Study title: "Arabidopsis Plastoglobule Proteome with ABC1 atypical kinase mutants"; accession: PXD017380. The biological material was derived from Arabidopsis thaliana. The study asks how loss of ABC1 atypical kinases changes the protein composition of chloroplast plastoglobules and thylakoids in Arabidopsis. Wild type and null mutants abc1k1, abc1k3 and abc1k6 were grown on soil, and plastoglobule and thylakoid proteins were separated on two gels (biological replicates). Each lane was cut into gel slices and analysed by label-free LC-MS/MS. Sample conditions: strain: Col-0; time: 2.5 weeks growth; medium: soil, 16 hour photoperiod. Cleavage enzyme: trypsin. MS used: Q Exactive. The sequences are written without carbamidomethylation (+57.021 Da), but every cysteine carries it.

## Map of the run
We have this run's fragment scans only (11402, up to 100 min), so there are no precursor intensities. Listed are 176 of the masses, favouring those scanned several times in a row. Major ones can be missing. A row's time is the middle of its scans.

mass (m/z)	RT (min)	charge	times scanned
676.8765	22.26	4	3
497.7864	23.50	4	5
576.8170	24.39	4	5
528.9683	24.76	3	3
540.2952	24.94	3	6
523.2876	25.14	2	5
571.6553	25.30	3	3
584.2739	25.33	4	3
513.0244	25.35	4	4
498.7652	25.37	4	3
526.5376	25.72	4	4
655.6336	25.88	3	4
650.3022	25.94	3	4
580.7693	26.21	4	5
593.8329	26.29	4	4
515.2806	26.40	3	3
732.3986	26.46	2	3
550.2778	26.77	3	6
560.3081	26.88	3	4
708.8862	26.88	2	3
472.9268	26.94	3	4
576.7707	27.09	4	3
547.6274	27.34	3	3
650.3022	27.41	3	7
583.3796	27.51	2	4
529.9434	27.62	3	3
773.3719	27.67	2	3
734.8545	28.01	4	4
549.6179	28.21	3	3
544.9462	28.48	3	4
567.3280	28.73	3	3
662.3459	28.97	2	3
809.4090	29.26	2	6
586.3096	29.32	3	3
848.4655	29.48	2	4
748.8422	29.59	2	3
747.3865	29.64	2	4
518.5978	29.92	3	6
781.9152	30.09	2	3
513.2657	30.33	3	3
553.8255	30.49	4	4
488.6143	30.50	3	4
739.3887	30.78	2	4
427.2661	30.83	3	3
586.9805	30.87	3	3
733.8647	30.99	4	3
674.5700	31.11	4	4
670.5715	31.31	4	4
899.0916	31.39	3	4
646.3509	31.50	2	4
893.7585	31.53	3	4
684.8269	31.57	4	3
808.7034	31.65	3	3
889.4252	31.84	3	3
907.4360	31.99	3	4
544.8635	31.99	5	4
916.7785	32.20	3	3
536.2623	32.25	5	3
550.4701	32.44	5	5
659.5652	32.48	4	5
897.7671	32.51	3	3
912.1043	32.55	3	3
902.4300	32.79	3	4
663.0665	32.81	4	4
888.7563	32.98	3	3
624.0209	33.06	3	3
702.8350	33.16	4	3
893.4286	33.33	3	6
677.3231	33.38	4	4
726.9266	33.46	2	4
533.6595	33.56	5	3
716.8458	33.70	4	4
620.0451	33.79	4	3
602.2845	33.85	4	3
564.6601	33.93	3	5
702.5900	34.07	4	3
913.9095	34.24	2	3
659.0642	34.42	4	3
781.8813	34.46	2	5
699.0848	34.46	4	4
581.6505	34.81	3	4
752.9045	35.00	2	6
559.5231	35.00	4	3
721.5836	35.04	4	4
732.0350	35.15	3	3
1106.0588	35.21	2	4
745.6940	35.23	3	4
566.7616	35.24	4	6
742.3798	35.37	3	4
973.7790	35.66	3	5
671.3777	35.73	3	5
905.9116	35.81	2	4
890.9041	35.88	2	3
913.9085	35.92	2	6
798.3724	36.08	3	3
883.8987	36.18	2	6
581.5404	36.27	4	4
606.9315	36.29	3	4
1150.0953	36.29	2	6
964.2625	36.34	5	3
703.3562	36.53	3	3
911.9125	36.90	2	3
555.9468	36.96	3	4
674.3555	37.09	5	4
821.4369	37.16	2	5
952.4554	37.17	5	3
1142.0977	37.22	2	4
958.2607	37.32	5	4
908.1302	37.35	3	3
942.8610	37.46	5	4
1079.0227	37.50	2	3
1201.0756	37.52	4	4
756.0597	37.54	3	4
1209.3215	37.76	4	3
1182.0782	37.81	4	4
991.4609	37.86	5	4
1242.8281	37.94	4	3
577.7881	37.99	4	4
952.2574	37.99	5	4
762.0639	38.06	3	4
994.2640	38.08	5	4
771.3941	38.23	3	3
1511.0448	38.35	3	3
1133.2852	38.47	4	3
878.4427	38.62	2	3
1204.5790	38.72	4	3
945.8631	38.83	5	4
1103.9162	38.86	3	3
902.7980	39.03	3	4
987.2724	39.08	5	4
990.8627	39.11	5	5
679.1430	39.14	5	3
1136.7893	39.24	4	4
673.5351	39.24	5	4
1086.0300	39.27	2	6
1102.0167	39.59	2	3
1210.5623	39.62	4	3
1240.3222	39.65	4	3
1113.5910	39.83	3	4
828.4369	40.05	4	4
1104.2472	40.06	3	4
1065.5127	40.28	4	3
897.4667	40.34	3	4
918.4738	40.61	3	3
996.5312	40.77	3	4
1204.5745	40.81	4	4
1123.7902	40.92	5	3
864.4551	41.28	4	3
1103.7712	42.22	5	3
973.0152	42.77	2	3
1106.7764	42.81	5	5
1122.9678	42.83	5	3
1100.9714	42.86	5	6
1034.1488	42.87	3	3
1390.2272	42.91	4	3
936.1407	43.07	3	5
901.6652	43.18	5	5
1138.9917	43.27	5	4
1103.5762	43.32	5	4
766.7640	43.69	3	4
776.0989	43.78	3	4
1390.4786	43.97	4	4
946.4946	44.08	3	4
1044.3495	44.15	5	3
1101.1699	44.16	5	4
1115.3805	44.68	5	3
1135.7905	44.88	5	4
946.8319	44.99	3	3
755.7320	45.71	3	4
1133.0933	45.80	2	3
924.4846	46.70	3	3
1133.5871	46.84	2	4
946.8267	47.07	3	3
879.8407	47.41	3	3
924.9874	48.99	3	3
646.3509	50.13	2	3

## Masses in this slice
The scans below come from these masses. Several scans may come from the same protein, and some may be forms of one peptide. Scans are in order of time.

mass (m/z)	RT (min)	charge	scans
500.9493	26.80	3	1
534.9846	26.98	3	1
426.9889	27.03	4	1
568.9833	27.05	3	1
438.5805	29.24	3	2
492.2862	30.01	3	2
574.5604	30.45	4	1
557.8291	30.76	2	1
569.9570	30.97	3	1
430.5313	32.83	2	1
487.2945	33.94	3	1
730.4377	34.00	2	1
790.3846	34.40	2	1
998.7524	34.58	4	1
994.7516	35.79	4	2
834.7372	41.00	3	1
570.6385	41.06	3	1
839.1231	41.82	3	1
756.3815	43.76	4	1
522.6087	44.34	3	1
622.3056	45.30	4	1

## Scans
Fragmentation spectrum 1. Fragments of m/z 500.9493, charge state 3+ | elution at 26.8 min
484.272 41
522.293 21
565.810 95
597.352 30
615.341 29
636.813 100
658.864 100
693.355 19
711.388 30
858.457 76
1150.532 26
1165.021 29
Best candidate: ALSVSGKFNLTHAR (near certain)
Protein: Oxalate--CoA ligase (AAE3, Q9SMT7)
Identified fragments: 484.272 y4+, 597.352 y5+, 711.388 y6+, 858.457 y7+, 522.293 y9++, 565.810 y10++, 615.341 y11++, 658.864 y12++

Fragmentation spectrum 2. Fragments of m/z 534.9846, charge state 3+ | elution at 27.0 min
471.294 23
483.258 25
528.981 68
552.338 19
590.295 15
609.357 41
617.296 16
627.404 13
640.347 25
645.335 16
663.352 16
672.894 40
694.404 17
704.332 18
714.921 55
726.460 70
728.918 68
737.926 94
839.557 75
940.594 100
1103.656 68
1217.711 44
Best candidate: KSGINYTIVRPGGLK (near certain)
Protein: Uncharacterized protein At2g34460, chloroplastic (At2g34460, Q8H124)
Identified fragments: 471.294 y5+, 627.404 y6+, 726.460 y7+, 839.557 y8+, 940.594 y9+, 1103.656 y10+, 552.338 y10++, 1217.711 y11+, 609.357 y11++, 694.404 y13++, 737.926 y14++, 663.352 b6+, 728.918 b14++, 483.258 b5-NH3+, 645.335 b6-H2O+, 528.981 prec-H2O+++

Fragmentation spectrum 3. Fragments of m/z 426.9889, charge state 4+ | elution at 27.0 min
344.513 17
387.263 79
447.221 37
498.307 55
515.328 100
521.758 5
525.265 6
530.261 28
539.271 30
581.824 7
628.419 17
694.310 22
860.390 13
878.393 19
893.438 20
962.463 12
Best candidate: AKTSFKDDPSLQIVR (toss-up)
Protein: Uncharacterized protein At2g34460, chloroplastic (At2g34460, Q8H124), if the peptide is right
Identified fragments: 515.328 y4+, 628.419 y5+, 893.438 b8+, 447.221 b8++, 539.271 b10++, 498.307 y4-NH3+, 530.261 b10-H2O++

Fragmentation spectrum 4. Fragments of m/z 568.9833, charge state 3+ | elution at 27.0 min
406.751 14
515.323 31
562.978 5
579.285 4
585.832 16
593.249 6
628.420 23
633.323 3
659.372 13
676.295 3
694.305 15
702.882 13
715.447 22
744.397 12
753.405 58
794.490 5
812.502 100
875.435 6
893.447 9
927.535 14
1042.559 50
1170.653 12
Best candidate: AKTSFKDDPSLQIVR (near certain)
Protein: Uncharacterized protein At2g34460, chloroplastic (At2g34460, Q8H124)
Identified fragments: 515.323 y4+, 628.420 y5+, 715.447 y6+, 812.502 y7+, 406.751 y7++, 927.535 y8+, 1042.559 y9+, 1170.653 y10+, 585.832 y10++, 659.372 y11++, 702.882 y12++, 753.405 y13++, 893.447 b8+, 794.490 y7-H2O+, 744.397 y13-H2O++, 875.435 b8-H2O+, 562.978 prec-H2O+++

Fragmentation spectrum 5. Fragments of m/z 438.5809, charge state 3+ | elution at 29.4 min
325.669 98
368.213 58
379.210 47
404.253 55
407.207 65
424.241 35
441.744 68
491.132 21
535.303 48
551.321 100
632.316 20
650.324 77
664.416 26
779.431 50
Best candidate: RSYKDLFASVK (near certain)
Protein: Uncharacterized protein At2g34460, chloroplastic (At2g34460, Q8H124)
Identified fragments: 404.253 y4+, 551.321 y5+, 664.416 y6+, 779.431 y7+, 407.207 b3+, 535.303 b4+, 650.324 b5+, 325.669 b5++, 632.316 b5-H2O+, 379.210 a3+

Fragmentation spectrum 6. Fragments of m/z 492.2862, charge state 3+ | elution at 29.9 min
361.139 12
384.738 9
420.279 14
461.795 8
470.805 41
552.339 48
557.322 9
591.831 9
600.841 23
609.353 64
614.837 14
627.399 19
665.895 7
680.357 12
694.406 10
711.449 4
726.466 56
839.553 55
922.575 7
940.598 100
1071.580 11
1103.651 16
Against scan 2, the neutral mass is about 128.10 Da lighter. Recurring here: scan 2's y6+, y7+, y8+, y9+, y10+, y10++, y11++ and y13++.
Best candidate: SGINYTIVRPGGLK (near certain)
Protein: Uncharacterized protein At2g34460, chloroplastic (At2g34460, Q8H124)
Identified fragments: 627.399 y6+, 726.466 y7+, 839.553 y8+, 420.279 y8++, 940.598 y9+, 470.805 y9++, 1103.651 y10+, 552.339 y10++, 609.353 y11++, 665.895 y12++, 694.406 y13++, 922.575 y9-H2O+, 461.795 y9-H2O++, 600.841 y11-NH3++

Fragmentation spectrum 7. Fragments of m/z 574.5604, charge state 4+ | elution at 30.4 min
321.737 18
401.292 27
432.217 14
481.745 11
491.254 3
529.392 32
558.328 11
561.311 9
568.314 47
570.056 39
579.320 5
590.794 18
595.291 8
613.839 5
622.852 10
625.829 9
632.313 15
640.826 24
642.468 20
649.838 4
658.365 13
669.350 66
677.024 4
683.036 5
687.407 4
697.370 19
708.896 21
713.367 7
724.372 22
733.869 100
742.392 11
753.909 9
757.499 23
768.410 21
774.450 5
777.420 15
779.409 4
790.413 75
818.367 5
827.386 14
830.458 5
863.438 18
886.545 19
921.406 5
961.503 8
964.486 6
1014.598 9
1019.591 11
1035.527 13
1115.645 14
Best candidate: HLNLTYHTAETQEDIKLLR (near certain)
Protein: Probable bifunctional methylthioribulose-1-phosphate dehydratase/enolase-phosphatase E1 (At5g53850, Q9FN41)
Identified fragments: 401.292 y3+, 529.392 y4+, 642.468 y5+, 321.737 y5++, 757.499 y6+, 886.545 y7+, 1014.598 y8+, 1115.645 y9+, 558.328 y9++, 622.852 y10++, 658.365 y11++, 708.896 y12++, 777.420 y13++, 579.320 b5+, 742.392 b6+, 590.794 b10++, 827.386 b14++, 632.313 b16+++, 613.839 y10-H2O++, 768.410 y13-H2O++, 561.311 b5-H2O+, 724.372 b6-H2O+, 481.745 b8-H2O++, 818.367 b14-H2O++, 570.056 prec-H2O++++

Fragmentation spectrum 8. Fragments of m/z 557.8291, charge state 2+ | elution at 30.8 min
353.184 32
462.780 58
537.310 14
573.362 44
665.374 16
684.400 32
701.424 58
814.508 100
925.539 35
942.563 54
Best candidate: TAQLQLAEIK (very likely)
Protein: Chlorophyll a-b binding protein CP29.1, chloroplastic (LHCB4.1, Q07473)
Identified fragments: 573.362 y5+, 701.424 y6+, 814.508 y7+, 942.563 y8+, 684.400 y6-NH3+, 925.539 y8-NH3+, 462.780 y8-H2O++

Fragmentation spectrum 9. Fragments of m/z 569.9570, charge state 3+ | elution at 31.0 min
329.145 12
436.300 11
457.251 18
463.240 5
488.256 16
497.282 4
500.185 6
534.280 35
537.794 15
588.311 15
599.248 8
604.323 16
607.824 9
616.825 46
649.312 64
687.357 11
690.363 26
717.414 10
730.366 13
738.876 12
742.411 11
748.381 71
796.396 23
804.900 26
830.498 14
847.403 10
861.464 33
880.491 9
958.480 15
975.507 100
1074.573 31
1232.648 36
Best candidate: VDNFGTVNLVDACRK (near certain)
Protein: Uncharacterized protein At2g34460, chloroplastic (At2g34460, Q8H124)
Identified fragments: 463.240 y3+, 534.280 y4+, 649.312 y5+, 748.381 y6+, 861.464 y7+, 975.507 y8+, 488.256 y8++, 1074.573 y9+, 537.794 y9++, 588.311 y10++, 1232.648 y11+, 616.825 y11++, 690.363 y12++, 804.900 y14++, 329.145 b3+, 847.403 b8+, 730.366 y6-H2O+, 958.480 y8-NH3+, 607.824 y11-H2O++, 738.876 y13-NH3++, 796.396 y14-NH3++

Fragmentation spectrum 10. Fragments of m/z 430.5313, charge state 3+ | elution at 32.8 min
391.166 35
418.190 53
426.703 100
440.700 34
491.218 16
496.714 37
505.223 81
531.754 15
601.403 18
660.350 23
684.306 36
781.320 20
Best candidate: KAEQWNVEVY plus an aluminium ion in place of three protons (+23.958 Da), site not determined (toss-up)
Protein: Ferredoxin--NADP reductase, leaf isozyme 2, chloroplastic (LFNR2, Q8W493), if the peptide is right
Identified fragments: 781.320 b6+, 391.166 b6++, 440.700 b7++, 505.223 b8++, 496.714 b8-NH3++

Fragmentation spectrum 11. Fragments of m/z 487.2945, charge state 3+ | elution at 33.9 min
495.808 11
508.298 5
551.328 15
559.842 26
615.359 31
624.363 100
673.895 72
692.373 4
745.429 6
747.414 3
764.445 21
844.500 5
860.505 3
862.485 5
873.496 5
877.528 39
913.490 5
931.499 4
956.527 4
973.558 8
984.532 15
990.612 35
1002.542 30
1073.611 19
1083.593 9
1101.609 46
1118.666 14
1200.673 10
Best candidate: IVEQLLSRGFAVK (near certain)
Protein: Uncharacterized protein At2g34460, chloroplastic (At2g34460, Q8H124)
Identified fragments: 764.445 y7+, 877.528 y8+, 990.612 y9+, 495.808 y9++, 1118.666 y10+, 559.842 y10++, 624.363 y11++, 673.895 y12++, 747.414 y7-NH3+, 860.505 y8-NH3+, 551.328 y10-NH3++, 615.359 y11-H2O++

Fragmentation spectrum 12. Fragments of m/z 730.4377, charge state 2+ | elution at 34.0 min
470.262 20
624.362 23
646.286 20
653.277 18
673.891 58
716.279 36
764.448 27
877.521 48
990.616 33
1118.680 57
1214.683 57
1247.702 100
Same neutral mass as scan 11, at another charge and at about the same time. The peaks in common include that scan's y7+, y8+, y9+, y10+, y11++ and y12++.
Best candidate: IVEQLLSRGFAVK (near certain)
Protein: Uncharacterized protein At2g34460, chloroplastic (At2g34460, Q8H124)
Identified fragments: 764.448 y7+, 877.521 y8+, 990.616 y9+, 1118.680 y10+, 1247.702 y11+, 624.362 y11++, 673.891 y12++, 470.262 b4+, 1214.683 b11+

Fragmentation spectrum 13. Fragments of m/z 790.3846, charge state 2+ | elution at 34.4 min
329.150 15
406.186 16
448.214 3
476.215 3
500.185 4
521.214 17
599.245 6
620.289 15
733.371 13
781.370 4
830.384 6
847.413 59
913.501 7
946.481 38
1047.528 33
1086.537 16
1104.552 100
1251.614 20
Relative to scan 9, the neutral mass is about 128.09 Da lighter. Recurring here: scan 9's b3+. Shifted by that mass: scan 9's y4+ to 406.186 (y3+ here), y5+ to 521.214 (y4+ here), y6+ to 620.289 (y5+ here), y7+ to 733.371 (y6+ here), y8+ to 847.413 (y7+ here).
Best candidate: VDNFGTVNLVDACR (near certain)
Protein: Uncharacterized protein At2g34460, chloroplastic (At2g34460, Q8H124)
Identified fragments: 406.186 y3+, 521.214 y4+, 620.289 y5+, 733.371 y6+, 847.413 y7+, 946.481 y8+, 1047.528 y9+, 1104.552 y10+, 1251.614 y11+, 329.150 b3+, 476.215 b4+, 1086.537 y10-H2O+, 830.384 b8-NH3+, 781.370 prec-H2O++

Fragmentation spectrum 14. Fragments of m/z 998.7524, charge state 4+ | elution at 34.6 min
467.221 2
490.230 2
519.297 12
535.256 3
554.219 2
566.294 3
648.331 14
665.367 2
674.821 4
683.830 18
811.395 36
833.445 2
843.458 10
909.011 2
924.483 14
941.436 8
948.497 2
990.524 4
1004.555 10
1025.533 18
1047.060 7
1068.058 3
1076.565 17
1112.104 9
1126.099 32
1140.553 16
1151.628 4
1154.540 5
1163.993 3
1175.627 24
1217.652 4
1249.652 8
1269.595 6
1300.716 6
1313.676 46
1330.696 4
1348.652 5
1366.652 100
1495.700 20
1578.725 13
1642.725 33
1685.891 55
Best candidate: SGINYTIVRPGGLKNDPPTGNVVM[Oxidation]EPEDTLYEGSISR (very likely)
Protein: Uncharacterized protein At2g34460, chloroplastic (At2g34460, Q8H124)
Identified fragments: 519.297 y5+, 648.331 y6+, 811.395 y7+, 924.483 y8+, 1025.533 y9+, 1140.553 y10+, 1269.595 y11+, 1366.652 y12+, 683.830 y12++, 1495.700 y13+, 1642.725 y14+, 535.256 b5+, 1004.555 b9+, 1685.891 b16+, 843.458 b16++, 1076.565 b21++, 1126.099 b22++, 1175.627 b23++, 1313.676 b25++, 1348.652 y12-H2O+, 674.821 y12-H2O++, 1578.725 y14-CH4SO+, 1068.058 b21-NH3++, 566.294 PPTGNV internal

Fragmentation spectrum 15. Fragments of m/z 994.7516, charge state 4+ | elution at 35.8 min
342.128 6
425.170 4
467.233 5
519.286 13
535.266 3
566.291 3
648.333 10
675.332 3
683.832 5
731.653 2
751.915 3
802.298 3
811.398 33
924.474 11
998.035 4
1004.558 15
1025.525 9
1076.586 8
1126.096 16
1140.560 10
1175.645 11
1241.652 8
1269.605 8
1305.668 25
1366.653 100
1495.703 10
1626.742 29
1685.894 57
Relative to scan 14, the neutral mass is about 16.00 Da lighter. Recurring here: scan 14's y7+, y8+, y9+, y10+, y11+, y12+, y12++ and y13+. Shifted by that mass, divided by the ion's charge: that scan's b25++ to 1305.668, y14+ to 1626.742.
Best candidate: SGINYTIVRPGGLKNDPPTGNVVMEPEDTLYEGSISR (very likely)
Protein: Uncharacterized protein At2g34460, chloroplastic (At2g34460, Q8H124)
Identified fragments: 519.286 y5+, 648.333 y6+, 811.398 y7+, 924.474 y8+, 1025.525 y9+, 1140.560 y10+, 1269.605 y11+, 1366.653 y12+, 683.832 y12++, 1495.703 y13+, 1626.742 y14+, 1004.558 b9+, 1685.894 b16+, 1126.096 b22++, 1175.645 b23++, 1305.668 b25++

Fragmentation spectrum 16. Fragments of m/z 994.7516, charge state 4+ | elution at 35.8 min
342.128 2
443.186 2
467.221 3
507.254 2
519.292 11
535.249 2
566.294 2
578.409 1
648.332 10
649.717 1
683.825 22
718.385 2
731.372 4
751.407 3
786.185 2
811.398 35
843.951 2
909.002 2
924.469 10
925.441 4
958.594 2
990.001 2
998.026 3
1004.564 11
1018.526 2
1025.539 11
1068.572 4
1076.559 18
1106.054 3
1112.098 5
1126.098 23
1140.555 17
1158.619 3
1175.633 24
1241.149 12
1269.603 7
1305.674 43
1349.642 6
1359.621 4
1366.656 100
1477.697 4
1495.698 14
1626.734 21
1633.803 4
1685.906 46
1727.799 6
Same precursor as scan 15 and at about the same time. The peaks in common include that scan's y8+, y9+, y10+, y11+, y12+, y12++, y13+ and y14+.
Best candidate: SGINYTIVRPGGLKNDPPTGNVVMEPEDTLYEGSISR (very likely)
Protein: Uncharacterized protein At2g34460, chloroplastic (At2g34460, Q8H124)
Identified fragments: 519.292 y5+, 648.332 y6+, 811.398 y7+, 924.469 y8+, 1025.539 y9+, 1140.555 y10+, 1269.603 y11+, 1366.656 y12+, 683.825 y12++, 1495.698 y13+, 1626.734 y14+, 535.249 b5+, 1004.564 b9+, 1158.619 b11+, 1685.906 b16+, 1076.559 b21++, 1126.098 b22++, 1175.633 b23++, 1241.149 b24++, 1305.674 b25++, 1349.642 y12-NH3+, 1477.697 y13-H2O+, 731.372 b7-H2O+, 507.254 a5+, 342.128 PED internal, 566.294 PPTGNV internal

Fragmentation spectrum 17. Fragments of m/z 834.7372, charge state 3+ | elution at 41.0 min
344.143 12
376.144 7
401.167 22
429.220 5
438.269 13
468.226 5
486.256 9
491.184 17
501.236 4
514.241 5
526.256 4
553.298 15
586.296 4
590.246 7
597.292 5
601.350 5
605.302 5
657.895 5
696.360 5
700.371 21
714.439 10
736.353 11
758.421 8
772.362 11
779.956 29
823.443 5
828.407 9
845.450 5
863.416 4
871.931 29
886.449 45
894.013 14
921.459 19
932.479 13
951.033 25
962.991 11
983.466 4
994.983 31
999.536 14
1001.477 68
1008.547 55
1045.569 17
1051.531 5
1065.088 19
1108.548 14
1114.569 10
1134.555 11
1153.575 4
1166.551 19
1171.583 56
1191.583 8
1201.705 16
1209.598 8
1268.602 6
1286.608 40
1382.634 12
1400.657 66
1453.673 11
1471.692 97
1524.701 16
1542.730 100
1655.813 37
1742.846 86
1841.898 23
Best candidate: GIDDIM[Oxidation]VSLAANDGIDWFDYKK (near certain)
Protein: Ferredoxin--NADP reductase, leaf isozyme 2, chloroplastic (LFNR2, Q8W493)
Identified fragments: 438.269 y3+, 553.298 y4+, 700.371 y5+, 886.449 y6+, 1001.477 y7+, 501.236 y7++, 1114.569 y8+, 1171.583 y9+, 586.296 y9++, 1286.608 y10+, 1400.657 y11+, 1471.692 y12+, 736.353 y12++, 1542.730 y13+, 1655.813 y14+, 828.407 y14++, 1742.846 y15+, 871.931 y15++, 1841.898 y16+, 921.459 y16++, 994.983 y17++, 1051.531 y18++, 1166.551 y20++, 401.167 b4+, 983.466 y7-H2O+, 1153.575 y9-H2O+, 1268.602 y10-H2O+, 1382.634 y11-H2O+, 1453.673 y12-H2O+, 1524.701 y13-H2O+, 863.416 y15-NH3++, 1134.555 y20-CH4SO++, 597.292 b6-CH4SO+, 696.360 b7-CH4SO+, 491.184 DDIM[Oxidation] internal

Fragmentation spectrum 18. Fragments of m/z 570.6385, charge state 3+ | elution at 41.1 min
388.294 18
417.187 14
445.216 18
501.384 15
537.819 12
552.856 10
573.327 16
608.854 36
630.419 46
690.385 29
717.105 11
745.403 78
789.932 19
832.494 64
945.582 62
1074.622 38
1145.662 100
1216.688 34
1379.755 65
Best candidate: MAQYAAELW[Oxidation]ELLKK (very likely)
Protein: Ferredoxin--NADP reductase, leaf isozyme 2, chloroplastic (LFNR2, Q8W493)
Identified fragments: 388.294 y3+, 501.384 y4+, 630.419 y5+, 832.494 y6+, 945.582 y7+, 1074.622 y8+, 537.819 y8++, 1145.662 y9+, 573.327 y9++, 1216.688 y10+, 608.854 y10++, 1379.755 y11+, 690.385 y11++, 789.932 y13++, 745.403 y12-H2O++

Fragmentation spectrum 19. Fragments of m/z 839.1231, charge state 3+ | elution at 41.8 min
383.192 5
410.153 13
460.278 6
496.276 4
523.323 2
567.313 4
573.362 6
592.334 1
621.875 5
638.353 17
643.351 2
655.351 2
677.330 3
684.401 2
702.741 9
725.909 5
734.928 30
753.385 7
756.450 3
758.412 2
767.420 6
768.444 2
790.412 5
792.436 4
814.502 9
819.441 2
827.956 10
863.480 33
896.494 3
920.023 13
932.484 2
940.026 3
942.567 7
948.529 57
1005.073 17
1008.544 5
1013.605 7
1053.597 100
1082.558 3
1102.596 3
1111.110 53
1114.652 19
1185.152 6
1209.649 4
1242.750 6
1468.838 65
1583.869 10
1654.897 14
Relative to scan 8, the neutral mass is about 1400.70 Da heavier. The peaks in common include that scan's y5+, y7+ and y8+.
Best candidate: FFDPLGLAADPEKTAQLQLAEIK (near certain)
Protein: Chlorophyll a-b binding protein CP29.1, chloroplastic (LHCB4.1, Q07473)
Identified fragments: 460.278 y4+, 573.362 y5+, 814.502 y7+, 942.567 y8+, 1013.605 y9+, 1114.652 y10+, 1242.750 y11+, 621.875 y11++, 1468.838 y13+, 734.928 y13++, 1583.869 y14+, 792.436 y14++, 1654.897 y15+, 827.956 y15++, 863.480 y16++, 920.023 y17++, 948.529 y18++, 1005.073 y19++, 1053.597 y20++, 1111.110 y21++, 677.330 b6+, 790.412 b7+, 932.484 b9+, 684.401 y6-NH3+, 725.909 y13-H2O++, 819.441 y15-NH3++, 940.026 y18-NH3++, 1102.596 y21-NH3++, 383.192 DPLG internal, 523.323 PLGLAA internal

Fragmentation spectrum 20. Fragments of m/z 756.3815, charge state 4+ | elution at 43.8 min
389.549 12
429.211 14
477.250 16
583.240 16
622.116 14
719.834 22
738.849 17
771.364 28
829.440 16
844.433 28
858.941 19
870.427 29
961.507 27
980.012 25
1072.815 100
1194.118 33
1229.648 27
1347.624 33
Best candidate: MAQYAAELWELLKKDNTFVYMCGLK (very likely)
Protein: Ferredoxin--NADP reductase, leaf isozyme 2, chloroplastic (LFNR2, Q8W493)
Identified fragments: 477.250 y4+, 771.364 y6+, 870.427 y7+, 1347.624 y11+, 858.941 y14++, 980.012 y16++, 1194.118 y19++, 1229.648 y20++, 829.440 b14-H2O++

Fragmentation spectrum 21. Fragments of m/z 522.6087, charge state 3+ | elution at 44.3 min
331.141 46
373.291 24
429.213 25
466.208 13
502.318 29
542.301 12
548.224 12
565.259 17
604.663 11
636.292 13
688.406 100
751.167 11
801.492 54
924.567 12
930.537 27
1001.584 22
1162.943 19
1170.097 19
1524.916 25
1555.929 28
Compared with scan 18, the neutral mass is about 144.09 Da lighter. Moved by the same mass: scan 18's y6+ to 688.406 (y5+ here), y7+ to 801.492 (y6+ here), y8+ to 930.537 (y7+ here), y9+ to 1001.584 (y8+ here).
Best candidate: MAQYAAELWELLK (near certain)
Protein: Ferredoxin--NADP reductase, leaf isozyme 2, chloroplastic (LFNR2, Q8W493)
Identified fragments: 502.318 y4+, 688.406 y5+, 801.492 y6+, 930.537 y7+, 1001.584 y8+, 331.141 b3+, 636.292 b6+, 548.224 b5-NH3+, 429.213 ELW internal, 542.301 LWEL internal

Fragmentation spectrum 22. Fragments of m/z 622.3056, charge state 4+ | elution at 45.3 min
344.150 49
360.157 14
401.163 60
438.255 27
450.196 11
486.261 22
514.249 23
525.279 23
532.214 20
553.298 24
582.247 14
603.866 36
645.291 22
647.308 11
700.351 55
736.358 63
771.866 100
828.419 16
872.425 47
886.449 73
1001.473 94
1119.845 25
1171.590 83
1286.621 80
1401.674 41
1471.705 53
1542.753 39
Compared with scan 17, this peptide measures about 16.00 Da lighter. Recurring here: that scan's y6+, y7+, y9+, y10+, y12+, y12++, y13+ and y14++.
Best candidate: GIDDIMVSLAANDGIDWFDYKK (near certain)
Protein: Ferredoxin--NADP reductase, leaf isozyme 2, chloroplastic (LFNR2, Q8W493)
Identified fragments: 553.298 y4+, 886.449 y6+, 1001.473 y7+, 1171.590 y9+, 1286.621 y10+, 1471.705 y12+, 736.358 y12++, 1542.753 y13+, 771.866 y13++, 828.419 y14++, 401.163 b4+, 514.249 b5+, 645.291 b6+, 486.261 a5+

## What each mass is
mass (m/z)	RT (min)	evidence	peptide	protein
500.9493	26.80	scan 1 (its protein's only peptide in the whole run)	ALSVSGKFNLTHAR	AAE3 (rests on one peptide)
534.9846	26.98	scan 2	KSGINYTIVRPGGLK	At2g34460
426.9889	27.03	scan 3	AKTSFKDDPSLQIVR (uncertain)	At2g34460, if the peptide is right
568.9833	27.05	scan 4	AKTSFKDDPSLQIVR	At2g34460
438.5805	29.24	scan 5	RSYKDLFASVK	At2g34460
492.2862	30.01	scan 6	SGINYTIVRPGGLK	At2g34460
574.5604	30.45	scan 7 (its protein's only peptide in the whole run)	HLNLTYHTAETQEDIKLLR	At5g53850 (rests on one peptide)
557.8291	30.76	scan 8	TAQLQLAEIK	LHCB4.1
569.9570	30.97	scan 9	VDNFGTVNLVDACRK	At2g34460
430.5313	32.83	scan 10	KAEQWNVEVY with an aluminium ion in place of three protons (+23.958 Da); the site is not settled (only a guess)	LFNR2, if the peptide is right
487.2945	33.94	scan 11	IVEQLLSRGFAVK	At2g34460
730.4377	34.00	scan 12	IVEQLLSRGFAVK	At2g34460
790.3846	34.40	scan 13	VDNFGTVNLVDACR	At2g34460
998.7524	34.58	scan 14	SGINYTIVRPGGLKNDPPTGNVVM[Oxidation]EPEDTLYEGSISR	At2g34460
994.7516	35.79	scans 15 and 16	SGINYTIVRPGGLKNDPPTGNVVMEPEDTLYEGSISR	At2g34460
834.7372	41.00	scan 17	GIDDIM[Oxidation]VSLAANDGIDWFDYKK	LFNR2
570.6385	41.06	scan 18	MAQYAAELW[Oxidation]ELLKK	LFNR2
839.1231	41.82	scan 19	FFDPLGLAADPEKTAQLQLAEIK	LHCB4.1
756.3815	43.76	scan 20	MAQYAAELWELLKKDNTFVYMCGLK	LFNR2
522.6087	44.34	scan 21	MAQYAAELWELLK	LFNR2
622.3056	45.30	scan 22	GIDDIMVSLAANDGIDWFDYKK	LFNR2

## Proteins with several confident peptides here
- Scans 2, 4, 5, 6, 9, 11, 12, 13, 14, 15 and 16: 8 peptides of Uncharacterized protein At2g34460, chloroplastic (At2g34460, Q8H124). These scans cover residues 62-74, 83-97, 136-150, 199-236 and 268-278 of its 280 residues. Scan 3 may belong here too.
- Scans 8 and 19: 2 peptides of Chlorophyll a-b binding protein CP29.1, chloroplastic (LHCB4.1, Q07473). These scans cover residues 222-244 of its 290 residues.
- Scans 17, 18, 20, 21 and 22: 4 peptides of Ferredoxin--NADP reductase, leaf isozyme 2, chloroplastic (LFNR2, Q8W493). These scans cover residues 306-330 and 335-356 of its 369 residues. Scan 10 may belong here too.